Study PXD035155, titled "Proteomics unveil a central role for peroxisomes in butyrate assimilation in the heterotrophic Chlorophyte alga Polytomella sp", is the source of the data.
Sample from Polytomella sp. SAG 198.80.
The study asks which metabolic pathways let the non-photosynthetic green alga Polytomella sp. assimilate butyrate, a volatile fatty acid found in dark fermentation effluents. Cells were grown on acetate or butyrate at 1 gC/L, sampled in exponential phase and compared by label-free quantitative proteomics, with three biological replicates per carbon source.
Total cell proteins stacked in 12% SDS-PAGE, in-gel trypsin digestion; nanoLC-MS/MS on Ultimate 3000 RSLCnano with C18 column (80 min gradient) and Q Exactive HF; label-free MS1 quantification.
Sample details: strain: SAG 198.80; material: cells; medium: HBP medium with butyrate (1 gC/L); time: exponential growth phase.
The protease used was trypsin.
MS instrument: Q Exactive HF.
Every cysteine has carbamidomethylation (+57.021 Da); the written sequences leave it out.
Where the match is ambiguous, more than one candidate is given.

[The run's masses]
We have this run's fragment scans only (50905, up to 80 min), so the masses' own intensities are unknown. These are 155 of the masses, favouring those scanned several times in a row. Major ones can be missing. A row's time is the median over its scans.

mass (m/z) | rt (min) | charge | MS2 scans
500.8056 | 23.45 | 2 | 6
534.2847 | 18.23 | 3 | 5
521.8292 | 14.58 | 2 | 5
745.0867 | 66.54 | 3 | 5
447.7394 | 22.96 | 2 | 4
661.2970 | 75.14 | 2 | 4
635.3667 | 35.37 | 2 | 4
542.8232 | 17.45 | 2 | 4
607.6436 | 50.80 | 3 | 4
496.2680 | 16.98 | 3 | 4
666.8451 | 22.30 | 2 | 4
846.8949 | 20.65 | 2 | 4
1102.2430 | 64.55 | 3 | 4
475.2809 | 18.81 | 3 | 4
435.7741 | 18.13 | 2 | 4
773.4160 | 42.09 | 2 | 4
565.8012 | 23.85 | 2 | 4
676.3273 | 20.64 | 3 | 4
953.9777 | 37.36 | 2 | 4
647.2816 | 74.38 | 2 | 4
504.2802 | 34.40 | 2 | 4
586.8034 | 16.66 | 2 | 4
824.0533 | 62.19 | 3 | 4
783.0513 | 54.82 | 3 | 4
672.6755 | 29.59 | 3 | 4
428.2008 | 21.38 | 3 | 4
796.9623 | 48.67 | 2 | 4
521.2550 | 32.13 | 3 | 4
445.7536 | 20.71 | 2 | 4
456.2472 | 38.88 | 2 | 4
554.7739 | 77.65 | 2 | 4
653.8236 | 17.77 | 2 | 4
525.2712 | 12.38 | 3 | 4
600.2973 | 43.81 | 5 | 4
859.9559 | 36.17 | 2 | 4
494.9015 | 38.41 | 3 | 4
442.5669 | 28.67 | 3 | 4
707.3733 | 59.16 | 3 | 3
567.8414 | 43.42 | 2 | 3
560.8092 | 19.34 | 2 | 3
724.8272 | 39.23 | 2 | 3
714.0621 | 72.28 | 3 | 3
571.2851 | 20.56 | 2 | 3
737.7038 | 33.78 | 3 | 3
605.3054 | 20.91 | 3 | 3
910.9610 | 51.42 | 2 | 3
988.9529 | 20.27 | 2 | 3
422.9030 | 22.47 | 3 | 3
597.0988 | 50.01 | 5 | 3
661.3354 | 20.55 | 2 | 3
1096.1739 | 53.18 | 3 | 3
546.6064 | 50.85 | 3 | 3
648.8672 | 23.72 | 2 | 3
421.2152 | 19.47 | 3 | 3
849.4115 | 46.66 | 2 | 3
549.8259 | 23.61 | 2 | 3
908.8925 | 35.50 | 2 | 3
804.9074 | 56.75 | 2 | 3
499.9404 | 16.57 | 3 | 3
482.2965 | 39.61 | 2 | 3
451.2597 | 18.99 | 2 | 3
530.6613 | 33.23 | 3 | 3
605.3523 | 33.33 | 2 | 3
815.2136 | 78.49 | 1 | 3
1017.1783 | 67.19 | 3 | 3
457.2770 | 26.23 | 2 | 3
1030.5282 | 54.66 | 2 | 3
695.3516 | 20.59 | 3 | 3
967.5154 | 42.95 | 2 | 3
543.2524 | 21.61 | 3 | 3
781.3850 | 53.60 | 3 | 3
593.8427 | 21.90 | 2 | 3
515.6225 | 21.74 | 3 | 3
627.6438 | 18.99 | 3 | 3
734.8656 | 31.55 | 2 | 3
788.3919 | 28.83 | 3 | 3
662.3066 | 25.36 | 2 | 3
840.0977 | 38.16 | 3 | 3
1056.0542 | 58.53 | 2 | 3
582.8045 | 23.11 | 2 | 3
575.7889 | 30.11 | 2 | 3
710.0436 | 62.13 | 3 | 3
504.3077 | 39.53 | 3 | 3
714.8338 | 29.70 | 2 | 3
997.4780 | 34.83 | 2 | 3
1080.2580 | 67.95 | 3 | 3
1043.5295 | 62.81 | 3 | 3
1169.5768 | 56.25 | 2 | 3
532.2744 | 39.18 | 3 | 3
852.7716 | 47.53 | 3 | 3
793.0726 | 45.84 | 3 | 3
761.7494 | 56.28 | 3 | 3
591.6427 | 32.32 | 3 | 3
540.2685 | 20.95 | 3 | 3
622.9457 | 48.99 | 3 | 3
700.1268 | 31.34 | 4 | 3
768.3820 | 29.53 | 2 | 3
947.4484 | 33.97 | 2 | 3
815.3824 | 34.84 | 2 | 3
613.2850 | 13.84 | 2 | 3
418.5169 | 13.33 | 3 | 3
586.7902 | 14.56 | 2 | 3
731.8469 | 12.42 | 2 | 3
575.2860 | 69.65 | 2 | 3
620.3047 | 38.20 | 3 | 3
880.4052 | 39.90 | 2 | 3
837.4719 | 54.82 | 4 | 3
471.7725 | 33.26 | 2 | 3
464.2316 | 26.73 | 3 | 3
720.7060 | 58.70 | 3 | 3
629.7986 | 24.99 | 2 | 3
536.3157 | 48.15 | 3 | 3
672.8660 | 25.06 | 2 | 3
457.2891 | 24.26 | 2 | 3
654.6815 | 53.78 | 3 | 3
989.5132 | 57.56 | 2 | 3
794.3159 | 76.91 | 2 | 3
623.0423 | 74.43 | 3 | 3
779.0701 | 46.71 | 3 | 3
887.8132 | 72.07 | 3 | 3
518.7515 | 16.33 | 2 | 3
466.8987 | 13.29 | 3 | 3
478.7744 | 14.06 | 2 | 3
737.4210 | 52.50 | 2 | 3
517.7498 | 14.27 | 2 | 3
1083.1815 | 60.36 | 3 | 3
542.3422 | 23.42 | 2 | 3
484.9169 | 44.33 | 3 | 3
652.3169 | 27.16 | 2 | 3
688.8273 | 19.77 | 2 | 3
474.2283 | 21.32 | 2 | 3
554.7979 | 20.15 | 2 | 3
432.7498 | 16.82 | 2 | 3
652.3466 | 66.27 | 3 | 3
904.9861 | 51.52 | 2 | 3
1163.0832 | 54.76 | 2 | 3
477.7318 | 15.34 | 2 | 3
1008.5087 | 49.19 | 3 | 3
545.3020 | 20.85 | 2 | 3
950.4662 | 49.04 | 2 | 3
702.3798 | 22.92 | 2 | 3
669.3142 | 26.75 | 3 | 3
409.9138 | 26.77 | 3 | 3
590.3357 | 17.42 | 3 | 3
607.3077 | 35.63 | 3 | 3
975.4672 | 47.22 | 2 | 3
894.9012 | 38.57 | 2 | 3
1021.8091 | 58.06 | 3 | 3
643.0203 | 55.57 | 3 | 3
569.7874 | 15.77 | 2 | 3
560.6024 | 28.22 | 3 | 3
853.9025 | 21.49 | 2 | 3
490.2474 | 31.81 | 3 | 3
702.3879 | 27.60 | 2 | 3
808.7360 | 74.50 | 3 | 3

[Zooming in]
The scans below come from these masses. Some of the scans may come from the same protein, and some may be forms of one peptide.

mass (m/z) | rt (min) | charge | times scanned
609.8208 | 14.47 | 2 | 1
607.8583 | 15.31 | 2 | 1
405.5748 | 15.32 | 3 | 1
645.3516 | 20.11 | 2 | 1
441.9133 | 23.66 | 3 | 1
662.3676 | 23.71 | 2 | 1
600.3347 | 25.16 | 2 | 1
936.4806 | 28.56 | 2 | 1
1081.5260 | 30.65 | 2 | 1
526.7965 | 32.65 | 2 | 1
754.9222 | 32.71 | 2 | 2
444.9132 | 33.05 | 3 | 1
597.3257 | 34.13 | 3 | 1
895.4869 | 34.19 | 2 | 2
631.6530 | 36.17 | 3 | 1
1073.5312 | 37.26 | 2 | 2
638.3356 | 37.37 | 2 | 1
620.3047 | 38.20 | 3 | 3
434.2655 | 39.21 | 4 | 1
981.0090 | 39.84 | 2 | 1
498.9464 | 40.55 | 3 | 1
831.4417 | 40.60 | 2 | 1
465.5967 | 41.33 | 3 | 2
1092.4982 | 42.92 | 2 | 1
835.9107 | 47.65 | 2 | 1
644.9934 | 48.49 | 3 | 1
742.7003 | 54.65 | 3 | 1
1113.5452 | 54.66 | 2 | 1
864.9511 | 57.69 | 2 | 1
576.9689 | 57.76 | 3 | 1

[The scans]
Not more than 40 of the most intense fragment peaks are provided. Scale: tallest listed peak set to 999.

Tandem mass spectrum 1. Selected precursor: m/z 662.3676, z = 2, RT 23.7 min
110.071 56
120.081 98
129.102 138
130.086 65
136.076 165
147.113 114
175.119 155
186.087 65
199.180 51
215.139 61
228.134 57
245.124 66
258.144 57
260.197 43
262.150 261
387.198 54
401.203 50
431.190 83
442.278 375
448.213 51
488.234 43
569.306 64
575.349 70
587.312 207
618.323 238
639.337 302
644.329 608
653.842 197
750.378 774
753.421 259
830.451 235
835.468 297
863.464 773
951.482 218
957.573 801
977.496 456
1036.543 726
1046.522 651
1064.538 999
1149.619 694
Match: RTELSYLNSLK [99%]
Ion assignments:
110.071 56 ?
120.081 98 ?
129.102 138 y1-H2O
130.086 65 y1-NH3
136.076 165 Y immonium
147.113 114 y1
175.119 155 ?
186.087 65 ?
199.180 51 ?
215.139 61 ?
228.134 57 internal LN
245.124 66 ?
258.144 57 ?
260.197 43 y2
262.150 261 ?
387.198 54 b3
401.203 50 ?
431.190 83 ?
442.278 375 ?
448.213 51 ?
488.234 43 ?
569.306 64 b5-H2O
575.349 70 ?
587.312 207 b5
618.323 238 ?
639.337 302 ?
644.329 608 ?
653.842 197 ?
750.378 774 b6
753.421 259 ?
830.451 235 ?
835.468 297 a7
863.464 773 b7
951.482 218 ?
957.573 801 ?
977.496 456 b8
1036.543 726 a9
1046.522 651 b9-H2O
1064.538 999 b9
1149.619 694 y10-H2O

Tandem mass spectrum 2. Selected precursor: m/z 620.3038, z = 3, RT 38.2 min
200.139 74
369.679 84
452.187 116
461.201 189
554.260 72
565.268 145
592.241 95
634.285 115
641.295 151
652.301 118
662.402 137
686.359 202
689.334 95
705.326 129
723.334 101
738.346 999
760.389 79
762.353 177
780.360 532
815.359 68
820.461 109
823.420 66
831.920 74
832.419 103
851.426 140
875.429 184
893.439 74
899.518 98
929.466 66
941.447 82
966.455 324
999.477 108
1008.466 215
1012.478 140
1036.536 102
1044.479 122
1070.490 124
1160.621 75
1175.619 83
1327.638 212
Match: GHQELSAGIDLPSFEMK [99%]
Ion assignments:
200.139 74 ?
369.679 84 y6^2
452.187 116 b4
461.201 189 internal PSFE
554.260 72 y4
565.268 145 b5
592.241 95 internal PSFEM
634.285 115 b6-H2O
641.295 151 y5
652.301 118 b6
662.402 137 ?
686.359 202 ?
689.334 95 ?
705.326 129 b7-H2O
723.334 101 b7
738.346 999 y6
760.389 79 ?
762.353 177 b8-H2O
780.360 532 b8
815.359 68 ?
820.461 109 ?
823.420 66 ?
831.920 74 ?
832.419 103 ?
851.426 140 y7
875.429 184 b9-H2O
893.439 74 b9
899.518 98 ?
929.466 66 ?
941.447 82 ?
966.455 324 y8
999.477 108 ?
1008.466 215 b10
1012.478 140 ?
1036.536 102 ?
1044.479 122 ?
1070.490 124 ?
1160.621 75 ?
1175.619 83 ?
1327.638 212 ?

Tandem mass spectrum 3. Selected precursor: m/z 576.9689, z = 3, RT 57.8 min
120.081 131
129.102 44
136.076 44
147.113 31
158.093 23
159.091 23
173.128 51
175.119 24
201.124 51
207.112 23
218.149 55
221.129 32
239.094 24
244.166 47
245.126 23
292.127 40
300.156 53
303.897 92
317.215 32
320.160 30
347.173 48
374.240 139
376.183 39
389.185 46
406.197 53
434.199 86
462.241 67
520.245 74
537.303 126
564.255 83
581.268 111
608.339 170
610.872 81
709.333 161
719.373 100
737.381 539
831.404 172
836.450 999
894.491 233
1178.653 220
Match: FTNAFQAIVEAYGVAK [99%]
Ion assignments:
120.081 131 F immonium
129.102 44 y1-H2O
136.076 44 Y immonium
147.113 31 y1
158.093 23 ?
159.091 23 ?
173.128 51 ?
175.119 24 ?
201.124 51 y2-NH3
207.112 23 ?
218.149 55 y2
221.129 32 a2
239.094 24 ?
244.166 47 ?
245.126 23 ?
292.127 40 internal AYG
300.156 53 internal VEA
303.897 92 ?
317.215 32 y3
320.160 30 internal YGV
347.173 48 internal AFQ
374.240 139 y4
376.183 39 ?
389.185 46 ?
406.197 53 ?
434.199 86 b4
462.241 67 ?
520.245 74 ?
537.303 126 y5
564.255 83 ?
581.268 111 b5
608.339 170 y6
610.872 81 ?
709.333 161 b6
719.373 100 y7-H2O
737.381 539 y7
831.404 172 ?
836.450 999 y8
894.491 233 ?
1178.653 220 ?

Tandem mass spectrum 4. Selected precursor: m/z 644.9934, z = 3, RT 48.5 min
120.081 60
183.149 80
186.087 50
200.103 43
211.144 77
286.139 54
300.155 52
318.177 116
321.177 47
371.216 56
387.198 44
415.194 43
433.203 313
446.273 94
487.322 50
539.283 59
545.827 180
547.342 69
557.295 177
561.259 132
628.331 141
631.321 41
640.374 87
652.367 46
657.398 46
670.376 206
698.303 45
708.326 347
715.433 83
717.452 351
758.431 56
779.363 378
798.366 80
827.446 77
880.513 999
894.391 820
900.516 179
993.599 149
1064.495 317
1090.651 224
Match: LGEVSAIAQAVDAFQN(deam)GNK [98%]
Ion assignments:
120.081 60 F immonium
183.149 80 ?
186.087 50 ?
200.103 43 internal AQ
211.144 77 ?
286.139 54 internal GEV
300.155 52 b3
318.177 116 y3
321.177 47 ?
371.216 56 ?
387.198 44 ?
415.194 43 y4-H2O
433.203 313 y4
446.273 94 ?
487.322 50 ?
539.283 59 b6-H2O
545.827 180 ?
547.342 69 ?
557.295 177 b6
561.259 132 y5
628.331 141 ?
631.321 41 ?
640.374 87 ?
652.367 46 b7-H2O
657.398 46 ?
670.376 206 b7
698.303 45 ?
708.326 347 y6
715.433 83 ?
717.452 351 ?
758.431 56 ?
779.363 378 y7
798.366 80 ?
827.446 77 ?
880.513 999 ?
894.391 820 y8
900.516 179 ?
993.599 149 ?
1064.495 317 y10
1090.651 224 ?

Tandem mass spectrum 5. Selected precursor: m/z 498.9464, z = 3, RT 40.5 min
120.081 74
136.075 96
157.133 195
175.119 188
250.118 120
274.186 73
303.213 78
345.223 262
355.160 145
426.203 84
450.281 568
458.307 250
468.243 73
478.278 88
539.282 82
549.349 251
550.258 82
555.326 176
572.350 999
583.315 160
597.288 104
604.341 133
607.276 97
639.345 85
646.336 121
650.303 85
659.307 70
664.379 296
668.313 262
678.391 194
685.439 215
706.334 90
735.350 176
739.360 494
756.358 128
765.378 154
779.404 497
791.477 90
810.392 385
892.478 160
Match: APQELEAAINIAVR [99%]
Ion assignments:
120.081 74 ?
136.075 96 ?
157.133 195 ?
175.119 188 y1
250.118 120 ?
274.186 73 y2
303.213 78 ?
345.223 262 y3
355.160 145 internal PQE
426.203 84 ?
450.281 568 ?
458.307 250 y4
468.243 73 internal PQEL
478.278 88 ?
539.282 82 b5
549.349 251 ?
550.258 82 ?
555.326 176 y5-NH3
572.350 999 y5
583.315 160 ?
597.288 104 internal PQELE
604.341 133 ?
607.276 97 ?
639.345 85 ?
646.336 121 ?
650.303 85 ?
659.307 70 ?
664.379 296 ?
668.313 262 ?
678.391 194 ?
685.439 215 y6
706.334 90 ?
735.350 176 ?
739.360 494 b7
756.358 128 ?
765.378 154 ?
779.404 497 ?
791.477 90 ?
810.392 385 b8
892.478 160 ?

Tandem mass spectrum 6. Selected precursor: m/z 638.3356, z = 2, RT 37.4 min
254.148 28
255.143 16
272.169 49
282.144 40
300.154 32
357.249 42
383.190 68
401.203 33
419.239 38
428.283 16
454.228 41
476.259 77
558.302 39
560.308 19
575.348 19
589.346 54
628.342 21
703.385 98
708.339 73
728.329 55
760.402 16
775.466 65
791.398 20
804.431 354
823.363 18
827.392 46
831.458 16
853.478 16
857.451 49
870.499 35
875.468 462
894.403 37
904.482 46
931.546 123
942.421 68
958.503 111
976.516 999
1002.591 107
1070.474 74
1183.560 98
Match: (ac)-ASVTATNLGFPR [99%]
Ion assignments:
254.148 28 ?
255.143 16 y2-NH3
272.169 49 y2
282.144 40 b3-H2O
300.154 32 b3
357.249 42 ?
383.190 68 b4-H2O
401.203 33 b4
419.239 38 y3
428.283 16 ?
454.228 41 b5-H2O
476.259 77 y4
558.302 39 ?
560.308 19 ?
575.348 19 ?
589.346 54 y5
628.342 21 ?
703.385 98 y6
708.339 73 ?
728.329 55 ?
760.402 16 ?
775.466 65 ?
791.398 20 ?
804.431 354 y7
823.363 18 ?
827.392 46 ?
831.458 16 ?
853.478 16 ?
857.451 49 ?
870.499 35 ?
875.468 462 y8
894.403 37 ?
904.482 46 ?
931.546 123 ?
942.421 68 ?
958.503 111 y9-H2O
976.516 999 y9
1002.591 107 ?
1070.474 74 ?
1183.560 98 ?

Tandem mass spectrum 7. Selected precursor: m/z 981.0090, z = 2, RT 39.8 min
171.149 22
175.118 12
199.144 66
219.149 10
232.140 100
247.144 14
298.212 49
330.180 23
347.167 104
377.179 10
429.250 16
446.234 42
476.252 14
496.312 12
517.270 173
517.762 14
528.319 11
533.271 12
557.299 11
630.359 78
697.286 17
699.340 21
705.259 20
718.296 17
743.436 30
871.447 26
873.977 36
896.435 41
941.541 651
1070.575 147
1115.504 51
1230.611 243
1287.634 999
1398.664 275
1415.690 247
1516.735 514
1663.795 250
Match: VVVFTQGCEPTLIAVN(deam)GR [99%]
Ion assignments:
171.149 22 a2
175.118 12 y1
199.144 66 b2
219.149 10 internal VF-CO
232.140 100 y2
247.144 14 internal VF
298.212 49 b3
330.180 23 ?
347.167 104 y3
377.179 10 internal FTQ
429.250 16 ?
446.234 42 y4
476.252 14 internal VFTQ
496.312 12 internal PTLIA
517.270 173 y5
517.762 14 ?
528.319 11 b5-H2O
533.271 12 ?
557.299 11 ?
630.359 78 y6
697.286 17 ?
699.340 21 y13-H2O^2
705.259 20 ?
718.296 17 ?
743.436 30 y7
871.447 26 ?
873.977 36 ?
896.435 41 ?
941.541 651 y9
1070.575 147 y10
1115.504 51 ?
1230.611 243 y11
1287.634 999 y12
1398.664 275 y13-NH3
1415.690 247 y13
1516.735 514 y14
1663.795 250 y15

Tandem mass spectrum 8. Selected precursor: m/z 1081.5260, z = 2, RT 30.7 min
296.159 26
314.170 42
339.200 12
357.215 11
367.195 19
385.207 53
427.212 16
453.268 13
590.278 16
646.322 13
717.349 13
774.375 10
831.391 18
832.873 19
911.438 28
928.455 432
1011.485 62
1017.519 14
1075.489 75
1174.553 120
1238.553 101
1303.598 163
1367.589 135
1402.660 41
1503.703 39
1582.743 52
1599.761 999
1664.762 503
Match: ELAALPTVEYM(ox)PGGAGQNTAR [99%]
Ion assignments:
296.159 26 b3-H2O
314.170 42 b3
339.200 12 ?
357.215 11 ?
367.195 19 b4-H2O
385.207 53 b4
427.212 16 ?
453.268 13 ?
590.278 16 internal PTVEY
646.322 13 y6
717.349 13 ?
774.375 10 y8
831.391 18 ?
832.873 19 ?
911.438 28 ?
928.455 432 y10
1011.485 62 y11-CH4SO
1017.519 14 ?
1075.489 75 y11
1174.553 120 y12-CH4SO
1238.553 101 y12
1303.598 163 y13-CH4SO
1367.589 135 y13
1402.660 41 y14-CH4SO
1503.703 39 y15-CH4SO
1582.743 52 ?
1599.761 999 ?
1664.762 503 y16

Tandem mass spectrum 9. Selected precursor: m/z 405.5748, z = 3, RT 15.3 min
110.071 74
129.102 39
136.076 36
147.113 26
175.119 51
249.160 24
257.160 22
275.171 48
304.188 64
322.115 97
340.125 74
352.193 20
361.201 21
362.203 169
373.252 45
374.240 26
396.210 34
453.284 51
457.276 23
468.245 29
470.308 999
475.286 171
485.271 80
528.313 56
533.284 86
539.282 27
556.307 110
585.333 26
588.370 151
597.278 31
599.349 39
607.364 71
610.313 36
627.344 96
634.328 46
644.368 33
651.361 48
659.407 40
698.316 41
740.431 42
Match: KIDQAALLSGAK [99%]
Ion assignments:
110.071 74 ?
129.102 39 y1-H2O
136.076 36 ?
147.113 26 y1
175.119 51 ?
249.160 24 ?
257.160 22 y3-H2O
275.171 48 y3
304.188 64 ?
322.115 97 ?
340.125 74 ?
352.193 20 ?
361.201 21 ?
362.203 169 y4
373.252 45 ?
374.240 26 ?
396.210 34 ?
453.284 51 ?
457.276 23 y5-H2O
468.245 29 b4-NH3
470.308 999 ?
475.286 171 y5
485.271 80 b4
528.313 56 a5
533.284 86 ?
539.282 27 b5-NH3
556.307 110 b5
585.333 26 ?
588.370 151 y6
597.278 31 ?
599.349 39 a6
607.364 71 ?
610.313 36 b6-NH3
627.344 96 b6
634.328 46 ?
644.368 33 ?
651.361 48 ?
659.407 40 y7
698.316 41 ?
740.431 42 b7

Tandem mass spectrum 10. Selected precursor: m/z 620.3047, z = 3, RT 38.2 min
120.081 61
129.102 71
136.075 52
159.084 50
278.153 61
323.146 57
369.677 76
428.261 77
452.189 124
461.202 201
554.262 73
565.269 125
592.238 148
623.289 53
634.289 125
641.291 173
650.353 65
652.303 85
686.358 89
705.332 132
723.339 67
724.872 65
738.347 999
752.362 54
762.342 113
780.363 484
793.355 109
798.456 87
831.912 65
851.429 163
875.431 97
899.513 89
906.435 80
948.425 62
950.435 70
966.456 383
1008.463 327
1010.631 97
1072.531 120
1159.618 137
The same precursor as scan 2 and at about the same time. The peaks in common include that scan's b8, b10, y4, y5, y6, y6^2, y7 and y8.
Match: GHQELSAGIDLPSFEMK [99%]
Ion assignments:
120.081 61 F immonium
129.102 71 y1-H2O
136.075 52 ?
159.084 50 ?
278.153 61 y2
323.146 57 b3
369.677 76 y6^2
428.261 77 ?
452.189 124 b4
461.202 201 internal PSFE
554.262 73 y4
565.269 125 b5
592.238 148 internal PSFEM
623.289 53 y5-H2O
634.289 125 b6-H2O
641.291 173 y5
650.353 65 ?
652.303 85 b6
686.358 89 ?
705.332 132 b7-H2O
723.339 67 b7
724.872 65 ?
738.347 999 y6
752.362 54 a8
762.342 113 ?
780.363 484 b8
793.355 109 ?
798.456 87 ?
831.912 65 ?
851.429 163 y7
875.431 97 b9-H2O
899.513 89 ?
906.435 80 ?
948.425 62 ?
950.435 70 ?
966.456 383 y8
1008.463 327 b10
1010.631 97 ?
1072.531 120 ?
1159.618 137 ?

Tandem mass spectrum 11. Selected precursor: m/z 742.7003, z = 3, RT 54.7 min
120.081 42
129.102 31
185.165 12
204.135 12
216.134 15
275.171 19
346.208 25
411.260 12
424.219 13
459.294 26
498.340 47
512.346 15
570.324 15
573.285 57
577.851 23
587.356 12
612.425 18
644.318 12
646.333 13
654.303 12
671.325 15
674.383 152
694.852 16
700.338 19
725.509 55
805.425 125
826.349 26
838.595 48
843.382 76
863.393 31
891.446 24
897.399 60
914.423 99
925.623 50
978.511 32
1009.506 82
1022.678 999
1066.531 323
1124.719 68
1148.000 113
Match: LVDTNGAGDAFVGGFMSQLAAGK [99%]
Ion assignments:
120.081 42 F immonium
129.102 31 y1-H2O
185.165 12 a2
204.135 12 y2
216.134 15 ?
275.171 19 y3
346.208 25 y4
411.260 12 ?
424.219 13 ?
459.294 26 y5
498.340 47 ?
512.346 15 ?
570.324 15 y6-NH3
573.285 57 ?
577.851 23 ?
587.356 12 y6
612.425 18 ?
644.318 12 ?
646.333 13 ?
654.303 12 b7-NH3
671.325 15 b7
674.383 152 y7
694.852 16 ?
700.338 19 ?
725.509 55 ?
805.425 125 y8
826.349 26 b9-NH3
838.595 48 ?
843.382 76 b9
863.393 31 ?
891.446 24 ?
897.399 60 b10-NH3
914.423 99 b10
925.623 50 ?
978.511 32 ?
1009.506 82 y10
1022.678 999 ?
1066.531 323 y11
1124.719 68 ?
1148.000 113 ?

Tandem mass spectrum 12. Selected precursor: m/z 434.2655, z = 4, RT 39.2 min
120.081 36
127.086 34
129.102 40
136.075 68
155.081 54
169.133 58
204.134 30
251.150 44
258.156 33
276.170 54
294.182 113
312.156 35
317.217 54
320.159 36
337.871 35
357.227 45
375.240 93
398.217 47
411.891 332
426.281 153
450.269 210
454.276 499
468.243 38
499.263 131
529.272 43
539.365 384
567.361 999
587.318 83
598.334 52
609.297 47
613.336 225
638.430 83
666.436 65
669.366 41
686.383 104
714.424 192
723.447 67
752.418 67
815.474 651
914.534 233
Match: TRPVLVGPVTFLHIGK [98%]
Ion assignments:
120.081 36 F immonium
127.086 34 internal GP-CO
129.102 40 y1-H2O
136.075 68 ?
155.081 54 internal GP
169.133 58 ?
204.134 30 y2
251.150 44 internal LH
258.156 33 b2
276.170 54 ?
294.182 113 ?
312.156 35 ?
317.217 54 y3
320.159 36 ?
337.871 35 y9^3
357.227 45 ?
375.240 93 ?
398.217 47 internal FLH
411.891 332 ?
426.281 153 a4
450.269 210 ?
454.276 499 b4
468.243 38 ?
499.263 131 internal TFLH
529.272 43 ?
539.365 384 a5
567.361 999 b5
587.318 83 ?
598.334 52 ?
609.297 47 ?
613.336 225 ?
638.430 83 a6
666.436 65 b6
669.366 41 ?
686.383 104 ?
714.424 192 y6
723.447 67 b7
752.418 67 ?
815.474 651 y7
914.534 233 y8
Apparently also in the isolation window: FKVPDVYGVFK/3 at m/z 433.58, with 276.170 is b2, 294.182 is y2, 375.240 is b3, 450.269 is y4, 587.318 is b5, 613.336 is y5, 686.383 is b6

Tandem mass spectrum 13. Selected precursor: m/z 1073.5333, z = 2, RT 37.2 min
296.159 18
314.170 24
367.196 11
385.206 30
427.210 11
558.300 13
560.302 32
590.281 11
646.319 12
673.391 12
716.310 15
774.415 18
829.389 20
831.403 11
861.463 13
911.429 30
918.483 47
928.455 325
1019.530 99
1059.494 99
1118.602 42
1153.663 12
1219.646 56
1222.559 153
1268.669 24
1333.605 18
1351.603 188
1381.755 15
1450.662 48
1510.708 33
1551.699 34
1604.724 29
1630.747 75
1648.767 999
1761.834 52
Against scan 8, this peptide measures about 15.99 Da lighter. Recurring here: that scan's b3, b4, y6 and y10. Shifted by that mass: scan 8's y11 to 1059.494, y12 to 1222.559, y13 to 1351.603, y16 to 1648.767.
Match: ELAALPTVEYMPGGAGQNTAR [99%]
Ion assignments:
296.159 18 b3-H2O
314.170 24 b3
367.196 11 b4-H2O
385.206 30 b4
427.210 11 ?
558.300 13 ?
560.302 32 ?
590.281 11 internal PTVEY
646.319 12 y6
673.391 12 ?
716.310 15 ?
774.415 18 ?
829.389 20 ?
831.403 11 y9
861.463 13 ?
911.429 30 y10-NH3
918.483 47 ?
928.455 325 y10
1019.530 99 ?
1059.494 99 y11
1118.602 42 ?
1153.663 12 ?
1219.646 56 ?
1222.559 153 y12
1268.669 24 ?
1333.605 18 ?
1351.603 188 y13
1381.755 15 ?
1450.662 48 y14
1510.708 33 ?
1551.699 34 ?
1604.724 29 ?
1630.747 75 y16-H2O
1648.767 999 y16
1761.834 52 ?

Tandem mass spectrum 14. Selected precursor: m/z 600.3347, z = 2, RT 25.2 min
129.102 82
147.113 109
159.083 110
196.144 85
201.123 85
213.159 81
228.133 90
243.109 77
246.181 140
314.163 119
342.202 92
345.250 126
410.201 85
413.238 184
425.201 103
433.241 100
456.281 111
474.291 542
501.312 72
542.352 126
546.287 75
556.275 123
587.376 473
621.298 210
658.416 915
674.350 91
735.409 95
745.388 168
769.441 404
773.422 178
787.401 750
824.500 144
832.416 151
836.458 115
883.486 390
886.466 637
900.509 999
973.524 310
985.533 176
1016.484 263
Match: ADLNQAIEVVK [99%]
Ion assignments:
129.102 82 y1-H2O
147.113 109 y1
159.083 110 ?
196.144 85 ?
201.123 85 ?
213.159 81 ?
228.133 90 internal LN
243.109 77 internal NQ
246.181 140 y2
314.163 119 ?
342.202 92 internal IEV
345.250 126 y3
410.201 85 ?
413.238 184 internal AIEV
425.201 103 ?
433.241 100 ?
456.281 111 y4-H2O
474.291 542 y4
501.312 72 ?
542.352 126 ?
546.287 75 ?
556.275 123 ?
587.376 473 y5
621.298 210 ?
658.416 915 y6
674.350 91 ?
735.409 95 ?
745.388 168 ?
769.441 404 y7-NH3
773.422 178 ?
787.401 750 ?
824.500 144 ?
832.416 151 ?
836.458 115 ?
883.486 390 y8-NH3
886.466 637 ?
900.509 999 y8
973.524 310 ?
985.533 176 ?
1016.484 263 ?

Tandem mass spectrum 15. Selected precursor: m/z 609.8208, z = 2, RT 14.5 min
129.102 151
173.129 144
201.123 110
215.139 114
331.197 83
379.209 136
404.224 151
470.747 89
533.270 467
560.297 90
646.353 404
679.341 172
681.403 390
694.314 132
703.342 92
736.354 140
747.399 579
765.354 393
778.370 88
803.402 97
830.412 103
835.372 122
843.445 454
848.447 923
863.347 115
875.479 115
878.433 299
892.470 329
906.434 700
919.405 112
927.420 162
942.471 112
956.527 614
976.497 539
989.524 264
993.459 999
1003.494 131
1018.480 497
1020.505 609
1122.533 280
Match: ELQTTIEASAR [99%]
Ion assignments:
129.102 151 ?
173.129 144 ?
201.123 110 ?
215.139 114 a2
331.197 83 ?
379.209 136 ?
404.224 151 y4
470.747 89 ?
533.270 467 y5
560.297 90 ?
646.353 404 y6
679.341 172 ?
681.403 390 ?
694.314 132 ?
703.342 92 ?
736.354 140 ?
747.399 579 y7
765.354 393 ?
778.370 88 ?
803.402 97 ?
830.412 103 ?
835.372 122 ?
843.445 454 ?
848.447 923 y8
863.347 115 ?
875.479 115 ?
878.433 299 ?
892.470 329 ?
906.434 700 ?
919.405 112 ?
927.420 162 ?
942.471 112 ?
956.527 614 ?
976.497 539 y9
989.524 264 ?
993.459 999 ?
1003.494 131 ?
1018.480 497 ?
1020.505 609 ?
1122.533 280 ?

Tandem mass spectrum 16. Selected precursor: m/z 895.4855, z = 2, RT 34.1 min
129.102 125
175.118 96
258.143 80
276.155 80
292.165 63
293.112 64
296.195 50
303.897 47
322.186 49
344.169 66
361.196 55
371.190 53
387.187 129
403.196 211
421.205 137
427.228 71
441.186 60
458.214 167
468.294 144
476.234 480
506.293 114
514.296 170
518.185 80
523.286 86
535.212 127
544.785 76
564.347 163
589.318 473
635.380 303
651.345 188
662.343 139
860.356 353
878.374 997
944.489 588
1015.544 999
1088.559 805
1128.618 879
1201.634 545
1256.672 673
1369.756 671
Match: KYEIQLANQILAEEK [99%]
Ion assignments:
129.102 125 y1-H2O
175.118 96 ?
258.143 80 y2-H2O
276.155 80 y2
292.165 63 b2
293.112 64 internal YE
296.195 50 ?
303.897 47 ?
322.186 49 ?
344.169 66 ?
361.196 55 ?
371.190 53 internal EIQ
387.187 129 y3-H2O
403.196 211 b3-H2O
421.205 137 b3
427.228 71 internal QLAN
441.186 60 ?
458.214 167 y4-H2O
468.294 144 ?
476.234 480 y4
506.293 114 ?
514.296 170 ?
518.185 80 ?
523.286 86 ?
535.212 127 ?
544.785 76 b9^2
564.347 163 ?
589.318 473 y5
635.380 303 ?
651.345 188 ?
662.343 139 b5
860.356 353 ?
878.374 997 ?
944.489 588 y8
1015.544 999 y9
1088.559 805 b9
1128.618 879 y10
1201.634 545 b10
1256.672 673 y11
1369.756 671 y12

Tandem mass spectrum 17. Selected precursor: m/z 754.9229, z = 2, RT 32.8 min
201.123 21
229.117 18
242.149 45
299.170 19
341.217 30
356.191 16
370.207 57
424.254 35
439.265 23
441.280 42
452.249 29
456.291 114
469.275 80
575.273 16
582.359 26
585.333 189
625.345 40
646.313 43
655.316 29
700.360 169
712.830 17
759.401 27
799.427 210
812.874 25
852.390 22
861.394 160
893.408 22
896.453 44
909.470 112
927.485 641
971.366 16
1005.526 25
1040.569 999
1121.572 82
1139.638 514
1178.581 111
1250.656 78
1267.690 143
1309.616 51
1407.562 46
Match: AGIQVIQVDEPAIR [99%]
Ion assignments:
201.123 21 ?
229.117 18 ?
242.149 45 b3
299.170 19 internal GIQ
341.217 30 internal IQV
356.191 16 ?
370.207 57 b4
424.254 35 ?
439.265 23 y4-NH3
441.280 42 a5
452.249 29 b5-NH3
456.291 114 y4
469.275 80 b5
575.273 16 ?
582.359 26 b6
585.333 189 y5
625.345 40 y11-H2O^2
646.313 43 ?
655.316 29 ?
700.360 169 y6
712.830 17 ?
759.401 27 ?
799.427 210 y7
812.874 25 ?
852.390 22 ?
861.394 160 ?
893.408 22 ?
896.453 44 ?
909.470 112 y8-H2O
927.485 641 y8
971.366 16 ?
1005.526 25 ?
1040.569 999 y9
1121.572 82 ?
1139.638 514 y10
1178.581 111 ?
1250.656 78 ?
1267.690 143 y11
1309.616 51 ?
1407.562 46 ?

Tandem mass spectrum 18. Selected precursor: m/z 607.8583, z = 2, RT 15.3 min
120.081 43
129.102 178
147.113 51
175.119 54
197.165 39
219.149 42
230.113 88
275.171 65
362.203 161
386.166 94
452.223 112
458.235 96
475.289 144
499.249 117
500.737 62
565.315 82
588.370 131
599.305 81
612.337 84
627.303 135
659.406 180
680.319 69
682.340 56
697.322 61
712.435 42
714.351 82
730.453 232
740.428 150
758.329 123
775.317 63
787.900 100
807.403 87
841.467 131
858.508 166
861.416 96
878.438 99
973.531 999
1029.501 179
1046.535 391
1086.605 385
Same neutral mass as scan 9, in a different charge state and at about the same time. Shared peaks include scan 9's b7, y1, y3, y4, y5, y6 and y7.
Match: KIDQAALLSGAK [99%]
Ion assignments:
120.081 43 ?
129.102 178 y1-H2O
147.113 51 y1
175.119 54 ?
197.165 39 ?
219.149 42 ?
230.113 88 ?
275.171 65 y3
362.203 161 y4
386.166 94 internal DQAA
452.223 112 ?
458.235 96 ?
475.289 144 y5
499.249 117 ?
500.737 62 ?
565.315 82 ?
588.370 131 y6
599.305 81 ?
612.337 84 ?
627.303 135 ?
659.406 180 y7
680.319 69 ?
682.340 56 ?
697.322 61 ?
712.435 42 y8-H2O
714.351 82 ?
730.453 232 y8
740.428 150 b7
758.329 123 ?
775.317 63 ?
787.900 100 ?
807.403 87 ?
841.467 131 y9-NH3
858.508 166 y9
861.416 96 ?
878.438 99 ?
973.531 999 y10
1029.501 179 ?
1046.535 391 ?
1086.605 385 y11

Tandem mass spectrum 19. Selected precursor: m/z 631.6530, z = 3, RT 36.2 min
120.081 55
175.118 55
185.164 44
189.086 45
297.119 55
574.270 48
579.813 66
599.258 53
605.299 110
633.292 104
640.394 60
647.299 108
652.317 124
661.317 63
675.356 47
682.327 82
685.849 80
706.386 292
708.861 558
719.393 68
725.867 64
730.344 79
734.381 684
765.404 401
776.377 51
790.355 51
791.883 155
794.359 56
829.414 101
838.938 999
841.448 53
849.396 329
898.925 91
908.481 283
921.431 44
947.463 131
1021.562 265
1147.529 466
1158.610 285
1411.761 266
Match: SEFLLRPENW(diox)SVVER [80%]
Ion assignments:
120.081 55 F immonium
175.118 55 y1
185.164 44 ?
189.086 45 a2
297.119 55 ?
574.270 48 y9^2
579.813 66 ?
599.258 53 ?
605.299 110 ?
633.292 104 ?
640.394 60 ?
647.299 108 ?
652.317 124 y10^2
661.317 63 ?
675.356 47 ?
682.327 82 ?
685.849 80 ?
706.386 292 ?
708.861 558 y11^2
719.393 68 ?
725.867 64 ?
730.344 79 ?
734.381 684 ?
765.404 401 y12^2
776.377 51 ?
790.355 51 ?
791.883 155 ?
794.359 56 ?
829.414 101 ?
838.938 999 y13^2
841.448 53 ?
849.396 329 ?
898.925 91 ?
908.481 283 ?
921.431 44 y7
947.463 131 ?
1021.562 265 ?
1147.529 466 y9
1158.610 285 ?
1411.761 266 ?

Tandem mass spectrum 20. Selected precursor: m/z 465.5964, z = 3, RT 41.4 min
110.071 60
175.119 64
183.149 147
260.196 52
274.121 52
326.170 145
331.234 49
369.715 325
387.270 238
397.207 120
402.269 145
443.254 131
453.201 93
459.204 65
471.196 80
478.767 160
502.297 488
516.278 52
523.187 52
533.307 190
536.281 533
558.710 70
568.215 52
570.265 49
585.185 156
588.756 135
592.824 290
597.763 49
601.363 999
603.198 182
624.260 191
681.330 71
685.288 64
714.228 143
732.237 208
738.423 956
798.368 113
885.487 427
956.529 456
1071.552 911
Match: LPIDAFHVDLVR [99%]
Ion assignments:
110.071 60 H immonium
175.119 64 y1
183.149 147 a2
260.196 52 ?
274.121 52 ?
326.170 145 internal PID
331.234 49 ?
369.715 325 y6^2
387.270 238 y3
397.207 120 internal PIDA
402.269 145 ?
443.254 131 ?
453.201 93 ?
459.204 65 ?
471.196 80 internal DAFH
478.767 160 y8^2
502.297 488 y4
516.278 52 ?
523.187 52 ?
533.307 190 ?
536.281 533 y9^2
558.710 70 ?
568.215 52 ?
570.265 49 ?
585.185 156 ?
588.756 135 ?
592.824 290 y10^2
597.763 49 ?
601.363 999 y5
603.198 182 ?
624.260 191 ?
681.330 71 internal PIDAFH
685.288 64 ?
714.228 143 ?
732.237 208 ?
738.423 956 y6
798.368 113 ?
885.487 427 y7
956.529 456 y8
1071.552 911 y9

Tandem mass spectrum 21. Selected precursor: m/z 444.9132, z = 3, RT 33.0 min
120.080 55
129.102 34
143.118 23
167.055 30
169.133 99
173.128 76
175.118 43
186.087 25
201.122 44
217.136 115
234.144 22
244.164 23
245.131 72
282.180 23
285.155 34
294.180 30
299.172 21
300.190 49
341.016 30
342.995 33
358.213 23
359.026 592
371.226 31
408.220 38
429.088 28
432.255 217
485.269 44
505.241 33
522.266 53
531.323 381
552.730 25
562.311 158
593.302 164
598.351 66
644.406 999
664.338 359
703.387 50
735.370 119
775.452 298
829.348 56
Match: SLVANLAAANNFK [99%]
Ion assignments:
120.080 55 F immonium
129.102 34 y1-H2O
143.118 23 ?
167.055 30 ?
169.133 99 ?
173.128 76 a2
175.118 43 ?
186.087 25 ?
201.122 44 b2
217.136 115 ?
234.144 22 ?
244.164 23 ?
245.131 72 ?
282.180 23 b3-H2O
285.155 34 internal VAN
294.180 30 y2
299.172 21 internal ANL
300.190 49 b3
341.016 30 ?
342.995 33 ?
358.213 23 ?
359.026 592 ?
371.226 31 b4
408.220 38 y3
429.088 28 ?
432.255 217 ?
485.269 44 b5
505.241 33 y4-NH3
522.266 53 y4
531.323 381 ?
552.730 25 ?
562.311 158 ?
593.302 164 y5
598.351 66 b6
644.406 999 ?
664.338 359 y6
703.387 50 ?
735.370 119 y7
775.452 298 ?
829.348 56 ?

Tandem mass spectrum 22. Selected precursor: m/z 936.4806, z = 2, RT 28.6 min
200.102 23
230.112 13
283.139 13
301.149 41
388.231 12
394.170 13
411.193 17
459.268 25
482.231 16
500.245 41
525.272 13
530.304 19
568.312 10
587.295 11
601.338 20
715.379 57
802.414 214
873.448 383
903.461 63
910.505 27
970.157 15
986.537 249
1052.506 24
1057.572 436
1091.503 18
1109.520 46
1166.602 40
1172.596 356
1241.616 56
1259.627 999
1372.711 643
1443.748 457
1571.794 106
Match: AQTQALSDALASNAAAAAAR [99%]
Ion assignments:
200.102 23 b2
230.112 13 internal QT
283.139 13 b3-H2O
301.149 41 b3
388.231 12 y4
394.170 13 ?
411.193 17 b4-H2O
459.268 25 y5
482.231 16 b5-H2O
500.245 41 b5
525.272 13 ?
530.304 19 y6
568.312 10 ?
587.295 11 ?
601.338 20 y7
715.379 57 y8
802.414 214 y9
873.448 383 y10
903.461 63 ?
910.505 27 ?
970.157 15 ?
986.537 249 y11
1052.506 24 ?
1057.572 436 y12
1091.503 18 ?
1109.520 46 ?
1166.602 40 ?
1172.596 356 y13
1241.616 56 y14-H2O
1259.627 999 y14
1372.711 643 y15
1443.748 457 y16
1571.794 106 y17

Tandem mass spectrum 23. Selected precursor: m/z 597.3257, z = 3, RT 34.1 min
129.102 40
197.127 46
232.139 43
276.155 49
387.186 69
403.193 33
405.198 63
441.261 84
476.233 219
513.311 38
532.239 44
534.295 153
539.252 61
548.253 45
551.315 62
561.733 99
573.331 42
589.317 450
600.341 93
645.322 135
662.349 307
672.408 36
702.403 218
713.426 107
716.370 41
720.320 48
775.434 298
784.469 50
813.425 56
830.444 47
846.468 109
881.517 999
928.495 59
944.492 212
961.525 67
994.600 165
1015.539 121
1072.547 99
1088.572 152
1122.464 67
Same neutral mass as scan 16, in a different charge state and at about the same time. Recurring here: that scan's b5, b9, y2, y4, y5, y8 and y9.
Match: KYEIQLANQILAEEK [99%]
Ion assignments:
129.102 40 y1-H2O
197.127 46 ?
232.139 43 ?
276.155 49 y2
387.186 69 y3-H2O
403.193 33 b3-H2O
405.198 63 y3
441.261 84 ?
476.233 219 y4
513.311 38 ?
532.239 44 ?
534.295 153 b4
539.252 61 ?
548.253 45 ?
551.315 62 ?
561.733 99 ?
573.331 42 ?
589.317 450 y5
600.341 93 ?
645.322 135 b5-NH3
662.349 307 b5
672.408 36 ?
702.403 218 y6
713.426 107 ?
716.370 41 ?
720.320 48 ?
775.434 298 b6
784.469 50 ?
813.425 56 y7-NH3
830.444 47 ?
846.468 109 b7
881.517 999 ?
928.495 59 ?
944.492 212 y8
961.525 67 ?
994.600 165 ?
1015.539 121 y9
1072.547 99 ?
1088.572 152 b9
1122.464 67 ?

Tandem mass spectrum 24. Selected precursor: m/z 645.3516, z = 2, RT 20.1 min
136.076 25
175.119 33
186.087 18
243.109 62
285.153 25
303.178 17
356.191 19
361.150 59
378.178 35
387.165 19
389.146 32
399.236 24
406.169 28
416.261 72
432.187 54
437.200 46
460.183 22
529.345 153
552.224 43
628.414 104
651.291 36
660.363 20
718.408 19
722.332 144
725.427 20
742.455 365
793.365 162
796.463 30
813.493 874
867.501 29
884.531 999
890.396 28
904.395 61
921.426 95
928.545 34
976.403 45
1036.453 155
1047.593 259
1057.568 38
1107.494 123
Match: AGNYAANVIIQR [99%]
Ion assignments:
136.076 25 Y immonium
175.119 33 y1
186.087 18 internal AN
243.109 62 b3
285.153 25 internal ANV
303.178 17 y2
356.191 19 internal AANV
361.150 59 ?
378.178 35 a4
387.165 19 ?
389.146 32 b4-NH3
399.236 24 y3-NH3
406.169 28 b4
416.261 72 y3
432.187 54 ?
437.200 46 ?
460.183 22 b5-NH3
529.345 153 y4
552.224 43 ?
628.414 104 y5
651.291 36 ?
660.363 20 ?
718.408 19 ?
722.332 144 ?
725.427 20 y6-NH3
742.455 365 y6
793.365 162 ?
796.463 30 y7-NH3
813.493 874 y7
867.501 29 y8-NH3
884.531 999 y8
890.396 28 ?
904.395 61 ?
921.426 95 ?
928.545 34 ?
976.403 45 ?
1036.453 155 ?
1047.593 259 y9
1057.568 38 ?
1107.494 123 ?

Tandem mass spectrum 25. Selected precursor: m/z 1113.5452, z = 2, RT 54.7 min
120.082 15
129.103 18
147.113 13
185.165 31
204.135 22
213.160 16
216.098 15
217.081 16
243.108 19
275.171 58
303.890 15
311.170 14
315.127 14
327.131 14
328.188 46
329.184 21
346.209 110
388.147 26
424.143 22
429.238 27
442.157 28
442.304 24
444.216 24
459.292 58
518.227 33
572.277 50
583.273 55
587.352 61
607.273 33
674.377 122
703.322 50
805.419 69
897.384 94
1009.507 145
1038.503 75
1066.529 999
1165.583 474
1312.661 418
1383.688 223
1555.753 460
Same neutral mass as scan 11, in a different charge state and at about the same time. Recurring here: that scan's y3, y4, y5, y6, y7, y8, y10 and y11.
Match: LVDTNGAGDAFVGGFMSQLAAGK [99%]
Ion assignments:
120.082 15 F immonium
129.103 18 y1-H2O
147.113 13 y1
185.165 31 a2
204.135 22 y2
213.160 16 b2
216.098 15 internal TN
217.081 16 internal DT
243.108 19 internal NGA
275.171 58 y3
303.890 15 ?
311.170 14 ?
315.127 14 internal AGDA
327.131 14 ?
328.188 46 b3
329.184 21 y4-NH3
346.209 110 y4
388.147 26 internal DTNG
424.143 22 ?
429.238 27 b4
442.157 28 ?
442.304 24 ?
444.216 24 ?
459.292 58 y5
518.227 33 ?
572.277 50 ?
583.273 55 b6-NH3
587.352 61 y6
607.273 33 ?
674.377 122 y7
703.322 50 ?
805.419 69 y8
897.384 94 b10-NH3
1009.507 145 y10
1038.503 75 ?
1066.529 999 y11
1165.583 474 y12
1312.661 418 y13
1383.688 223 y14
1555.753 460 y16

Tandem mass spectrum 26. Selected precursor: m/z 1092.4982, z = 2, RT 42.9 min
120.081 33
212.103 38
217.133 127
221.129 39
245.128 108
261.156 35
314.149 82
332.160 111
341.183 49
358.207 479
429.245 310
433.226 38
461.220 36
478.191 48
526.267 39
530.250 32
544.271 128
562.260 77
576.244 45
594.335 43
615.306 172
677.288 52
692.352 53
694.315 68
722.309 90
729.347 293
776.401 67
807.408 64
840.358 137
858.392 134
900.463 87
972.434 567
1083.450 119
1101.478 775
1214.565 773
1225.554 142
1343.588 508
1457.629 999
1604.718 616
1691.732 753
Match: FTPFSFNELENENADAPNK [99%]
Ion assignments:
120.081 33 F immonium
212.103 38 internal PN
217.133 127 internal PF-CO
221.129 39 a2
245.128 108 internal PF
261.156 35 y2
314.149 82 internal PFS-H2O
332.160 111 internal PFS
341.183 49 y3-NH3
358.207 479 y3
429.245 310 y4
433.226 38 ?
461.220 36 ?
478.191 48 internal SFNE
526.267 39 y5-H2O
530.250 32 ?
544.271 128 y5
562.260 77 b5-H2O
576.244 45 ?
594.335 43 ?
615.306 172 y6
677.288 52 ?
692.352 53 ?
694.315 68 ?
722.309 90 internal PFSFNE
729.347 293 y7
776.401 67 ?
807.408 64 ?
840.358 137 ?
858.392 134 y8
900.463 87 ?
972.434 567 y9
1083.450 119 y10-H2O
1101.478 775 y10
1214.565 773 y11
1225.554 142 ?
1343.588 508 y12
1457.629 999 y13
1604.718 616 y14
1691.732 753 y15

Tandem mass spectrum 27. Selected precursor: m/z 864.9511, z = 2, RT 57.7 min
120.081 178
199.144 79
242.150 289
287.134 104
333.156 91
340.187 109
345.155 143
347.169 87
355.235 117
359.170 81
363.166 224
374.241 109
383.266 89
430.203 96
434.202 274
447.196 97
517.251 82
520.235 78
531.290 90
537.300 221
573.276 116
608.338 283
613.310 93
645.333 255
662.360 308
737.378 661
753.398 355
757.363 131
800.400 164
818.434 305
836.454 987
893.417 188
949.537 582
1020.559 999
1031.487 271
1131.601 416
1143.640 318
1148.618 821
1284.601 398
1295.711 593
The same neutral mass as scan 3, in a different charge state and at about the same time. Shared peaks include scan 3's b4, y4, y5, y6, y7 and y8.
Match: FTNAFQAIVEAYGVAK [99%]
Ion assignments:
120.081 178 F immonium
199.144 79 ?
242.150 289 ?
287.134 104 internal TNA
333.156 91 internal NAF
340.187 109 ?
345.155 143 b3-H2O
347.169 87 internal AFQ
355.235 117 ?
359.170 81 ?
363.166 224 b3
374.241 109 y4
383.266 89 ?
430.203 96 ?
434.202 274 b4
447.196 97 ?
517.251 82 ?
520.235 78 ?
531.290 90 ?
537.300 221 y5
573.276 116 ?
608.338 283 y6
613.310 93 ?
645.333 255 ?
662.360 308 ?
737.378 661 y7
753.398 355 ?
757.363 131 ?
800.400 164 ?
818.434 305 y8-H2O
836.454 987 y8
893.417 188 ?
949.537 582 y9
1020.559 999 y10
1031.487 271 ?
1131.601 416 y11-NH3
1143.640 318 ?
1148.618 821 y11
1284.601 398 ?
1295.711 593 y12

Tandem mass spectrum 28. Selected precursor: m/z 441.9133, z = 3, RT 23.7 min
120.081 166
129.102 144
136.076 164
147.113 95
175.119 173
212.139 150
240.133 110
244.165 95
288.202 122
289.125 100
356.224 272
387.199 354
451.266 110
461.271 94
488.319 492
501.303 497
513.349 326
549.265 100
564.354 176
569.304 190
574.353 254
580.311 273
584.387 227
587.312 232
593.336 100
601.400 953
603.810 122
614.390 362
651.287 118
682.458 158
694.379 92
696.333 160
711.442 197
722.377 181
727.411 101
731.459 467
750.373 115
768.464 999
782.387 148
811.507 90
Same neutral mass as scan 1, at another charge and at about the same time. Shared peaks include scan 1's b3, b5, b6 and y1.
Match: RTELSYLNSLK [99%]
Ion assignments:
120.081 166 ?
129.102 144 y1-H2O
136.076 164 Y immonium
147.113 95 y1
175.119 173 ?
212.139 150 ?
240.133 110 ?
244.165 95 ?
288.202 122 ?
289.125 100 ?
356.224 272 ?
387.199 354 b3
451.266 110 ?
461.271 94 y4
488.319 492 ?
501.303 497 ?
513.349 326 ?
549.265 100 ?
564.354 176 ?
569.304 190 b5-H2O
574.353 254 y5
580.311 273 b10-H2O^2
584.387 227 ?
587.312 232 b5
593.336 100 ?
601.400 953 ?
603.810 122 ?
614.390 362 ?
651.287 118 ?
682.458 158 ?
694.379 92 ?
696.333 160 ?
711.442 197 ?
722.377 181 a6
727.411 101 ?
731.459 467 ?
750.373 115 b6
768.464 999 ?
782.387 148 ?
811.507 90 ?

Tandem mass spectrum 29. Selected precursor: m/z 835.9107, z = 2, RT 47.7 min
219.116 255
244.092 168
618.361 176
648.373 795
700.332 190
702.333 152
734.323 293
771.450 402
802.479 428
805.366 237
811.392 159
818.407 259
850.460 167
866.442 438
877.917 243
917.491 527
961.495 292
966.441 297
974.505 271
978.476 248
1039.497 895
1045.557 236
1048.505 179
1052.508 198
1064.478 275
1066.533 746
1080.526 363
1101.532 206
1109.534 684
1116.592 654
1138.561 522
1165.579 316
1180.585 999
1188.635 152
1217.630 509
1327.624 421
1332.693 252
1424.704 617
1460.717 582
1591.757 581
Match: TFNELSEFQTVLDK [60%]
Ion assignments:
219.116 255 ?
244.092 168 ?
618.361 176 ?
648.373 795 ?
700.332 190 ?
702.333 152 ?
734.323 293 ?
771.450 402 ?
802.479 428 ?
805.366 237 ?
811.392 159 ?
818.407 259 ?
850.460 167 y7
866.442 438 ?
877.917 243 ?
917.491 527 ?
961.495 292 y8-H2O
966.441 297 ?
974.505 271 ?
978.476 248 ?
1039.497 895 ?
1045.557 236 ?
1048.505 179 ?
1052.508 198 ?
1064.478 275 ?
1066.533 746 y9
1080.526 363 ?
1101.532 206 ?
1109.534 684 ?
1116.592 654 ?
1138.561 522 ?
1165.579 316 ?
1180.585 999 ?
1188.635 152 ?
1217.630 509 ?
1327.624 421 ?
1332.693 252 ?
1424.704 617 ?
1460.717 582 ?
1591.757 581 ?

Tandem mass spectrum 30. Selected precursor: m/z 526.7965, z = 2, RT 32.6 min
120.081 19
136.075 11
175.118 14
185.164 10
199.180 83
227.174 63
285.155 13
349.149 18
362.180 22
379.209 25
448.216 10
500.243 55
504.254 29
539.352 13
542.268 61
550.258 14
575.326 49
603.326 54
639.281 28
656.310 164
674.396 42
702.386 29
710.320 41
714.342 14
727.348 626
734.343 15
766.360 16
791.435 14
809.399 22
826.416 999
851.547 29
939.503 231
Match: ILVANYFGR [99%]
Ion assignments:
120.081 19 F immonium
136.075 11 Y immonium
175.118 14 y1
185.164 10 ?
199.180 83 a2
227.174 63 b2
285.155 13 internal VAN
349.149 18 internal ANY
362.180 22 y3-NH3
379.209 25 y3
448.216 10 internal VANY
500.243 55 ?
504.254 29 ?
539.352 13 ?
542.268 61 y4
550.258 14 ?
575.326 49 ?
603.326 54 ?
639.281 28 y5-NH3
656.310 164 y5
674.396 42 b6
702.386 29 ?
710.320 41 y6-NH3
714.342 14 ?
727.348 626 y6
734.343 15 ?
766.360 16 ?
791.435 14 ?
809.399 22 y7-NH3
826.416 999 y7
851.547 29 ?
939.503 231 y8

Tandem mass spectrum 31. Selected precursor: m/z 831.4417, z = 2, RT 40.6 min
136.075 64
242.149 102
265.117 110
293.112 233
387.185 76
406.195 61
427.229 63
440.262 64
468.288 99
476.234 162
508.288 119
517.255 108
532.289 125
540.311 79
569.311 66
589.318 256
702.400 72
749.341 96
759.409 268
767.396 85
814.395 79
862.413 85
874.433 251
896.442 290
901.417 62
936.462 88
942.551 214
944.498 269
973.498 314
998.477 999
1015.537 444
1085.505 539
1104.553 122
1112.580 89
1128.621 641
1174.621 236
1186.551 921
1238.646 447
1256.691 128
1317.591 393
Against scan 23, this peptide measures about 128.09 Da lighter. The peaks in common include that scan's y4, y5, y6, y8 and y9.
Match: YEIQLANQILAEEK [99%]
Ion assignments:
136.075 64 Y immonium
242.149 102 ?
265.117 110 a2
293.112 233 b2
387.185 76 y3-H2O
406.195 61 b3
427.229 63 internal QLAN
440.262 64 ?
468.288 99 ?
476.234 162 y4
508.288 119 ?
517.255 108 ?
532.289 125 ?
540.311 79 ?
569.311 66 ?
589.318 256 y5
702.400 72 y6
749.341 96 ?
759.409 268 ?
767.396 85 ?
814.395 79 ?
862.413 85 ?
874.433 251 ?
896.442 290 ?
901.417 62 ?
936.462 88 ?
942.551 214 ?
944.498 269 y8
973.498 314 ?
998.477 999 ?
1015.537 444 y9
1085.505 539 ?
1104.553 122 ?
1112.580 89 ?
1128.621 641 y10
1174.621 236 ?
1186.551 921 ?
1238.646 447 ?
1256.691 128 ?
1317.591 393 ?

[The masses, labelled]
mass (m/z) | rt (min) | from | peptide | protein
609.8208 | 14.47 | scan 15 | ELQTTIEASAR | V-type proton ATPase subunit a (A0A7S0VDC6)
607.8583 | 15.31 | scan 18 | KIDQAALLSGAK | 5-methyltetrahydropteroyltriglutamate--homocysteine S-methyltransferase (A0A7S0UVU7)
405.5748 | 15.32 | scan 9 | KIDQAALLSGAK | 5-methyltetrahydropteroyltriglutamate--homocysteine S-methyltransferase (A0A7S0UVU7)
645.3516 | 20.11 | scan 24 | AGNYAANVIIQR | Adenosine kinase (A0A7S0YGI6)
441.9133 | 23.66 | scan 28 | RTELSYLNSLK | V-type proton ATPase subunit a (A0A7S0VDC6)
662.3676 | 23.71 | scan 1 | RTELSYLNSLK | V-type proton ATPase subunit a (A0A7S0VDC6)
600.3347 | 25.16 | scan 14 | ADLNQAIEVVK | 5-methyltetrahydropteroyltriglutamate--homocysteine S-methyltransferase (A0A7S0UVU7)
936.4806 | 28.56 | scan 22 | AQTQALSDALASNAAAAAAR | 5-methyltetrahydropteroyltriglutamate--homocysteine S-methyltransferase (A0A7S0UVU7)
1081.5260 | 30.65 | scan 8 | ELAALPTVEYM(ox)PGGAGQNTAR | Adenosine kinase (A0A7S0YGI6)
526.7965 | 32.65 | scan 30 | ILVANYFGR | 5-methyltetrahydropteroyltriglutamate--homocysteine S-methyltransferase (A0A7S0UVU7)
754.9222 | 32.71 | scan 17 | AGIQVIQVDEPAIR | 5-methyltetrahydropteroyltriglutamate--homocysteine S-methyltransferase (A0A7S0UVU7)
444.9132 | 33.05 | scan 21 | SLVANLAAANNFK | Adenosine kinase (A0A7S0YGI6)
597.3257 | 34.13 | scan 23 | KYEIQLANQILAEEK | Adenosine kinase (A0A7S0YGI6)
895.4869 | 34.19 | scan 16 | KYEIQLANQILAEEK | Adenosine kinase (A0A7S0YGI6)
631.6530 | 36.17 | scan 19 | SEFLLRPENW(diox)SVVER (uncertain) | Adenosine kinase (A0A7S0YGI6), if the peptide is right
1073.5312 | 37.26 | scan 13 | ELAALPTVEYMPGGAGQNTAR | Adenosine kinase (A0A7S0YGI6)
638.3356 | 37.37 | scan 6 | (ac)-ASVTATNLGFPR | 5-methyltetrahydropteroyltriglutamate--homocysteine S-methyltransferase (A0A7S0UVU7)
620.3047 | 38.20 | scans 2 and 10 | GHQELSAGIDLPSFEMK | 5-methyltetrahydropteroyltriglutamate--homocysteine S-methyltransferase (A0A7S0UVU7)
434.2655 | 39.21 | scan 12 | TRPVLVGPVTFLHIGK | 5-methyltetrahydropteroyltriglutamate--homocysteine S-methyltransferase (A0A7S0UVU7)
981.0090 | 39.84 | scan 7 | VVVFTQGCEPTLIAVN(deam)GR | Adenosine kinase (A0A7S0YGI6)
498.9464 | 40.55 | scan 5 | APQELEAAINIAVR | 5-methyltetrahydropteroyltriglutamate--homocysteine S-methyltransferase (A0A7S0UVU7)
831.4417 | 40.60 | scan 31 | YEIQLANQILAEEK | Adenosine kinase (A0A7S0YGI6)
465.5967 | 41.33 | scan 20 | LPIDAFHVDLVR | 5-methyltetrahydropteroyltriglutamate--homocysteine S-methyltransferase (A0A7S0UVU7)
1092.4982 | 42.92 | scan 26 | FTPFSFNELENENADAPNK | V-type proton ATPase subunit a (A0A7S0VDC6)
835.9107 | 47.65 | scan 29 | TFNELSEFQTVLDK (uncertain) | V-type proton ATPase subunit a (A0A7S0VDC6), if the peptide is right
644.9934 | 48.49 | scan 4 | LGEVSAIAQAVDAFQN(deam)GNK | 5-methyltetrahydropteroyltriglutamate--homocysteine S-methyltransferase (A0A7S0UVU7)
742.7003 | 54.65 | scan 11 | LVDTNGAGDAFVGGFMSQLAAGK | Adenosine kinase (A0A7S0YGI6)
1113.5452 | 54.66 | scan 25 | LVDTNGAGDAFVGGFMSQLAAGK | Adenosine kinase (A0A7S0YGI6)
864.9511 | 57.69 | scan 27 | FTNAFQAIVEAYGVAK | V-type proton ATPase subunit a (A0A7S0VDC6)
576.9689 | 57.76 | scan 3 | FTNAFQAIVEAYGVAK | V-type proton ATPase subunit a (A0A7S0VDC6)

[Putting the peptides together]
- Scans 1, 3, 15, 26, 27 and 28: 4 peptides of V-type proton ATPase subunit a (PPAR00522_LOCUS18692, A0A7S0VDC6, Polytomella parva). These scans cover residues 286-296, 389-404, 552-562 and 848-866 of its 868 residues. Scan 29 may belong here too.
- Scans 2, 4, 5, 6, 9, 10, 12, 14, 17, 18, 20, 22 and 30: 11 peptides of 5-methyltetrahydropteroyltriglutamate--homocysteine S-methyltransferase (PPAR00522_LOCUS6265, A0A7S0UVU7, Polytomella parva). These scans cover residues 2-13, 31-42, 106-122, 165-180, 249-257, 268-293, 312-322, 377-415 and 625-638 of its 828 residues.
- Scans 7, 8, 11, 13, 16, 21, 23, 24, 25 and 31: 7 peptides of Adenosine kinase (PPAR00522_LOCUS11291, A0A7S0YGI6, Polytomella parva). These scans cover residues 32-46, 53-73, 134-146, 263-280, 294-316 and 324-335 of its 349 residues. Scan 19 may belong here too.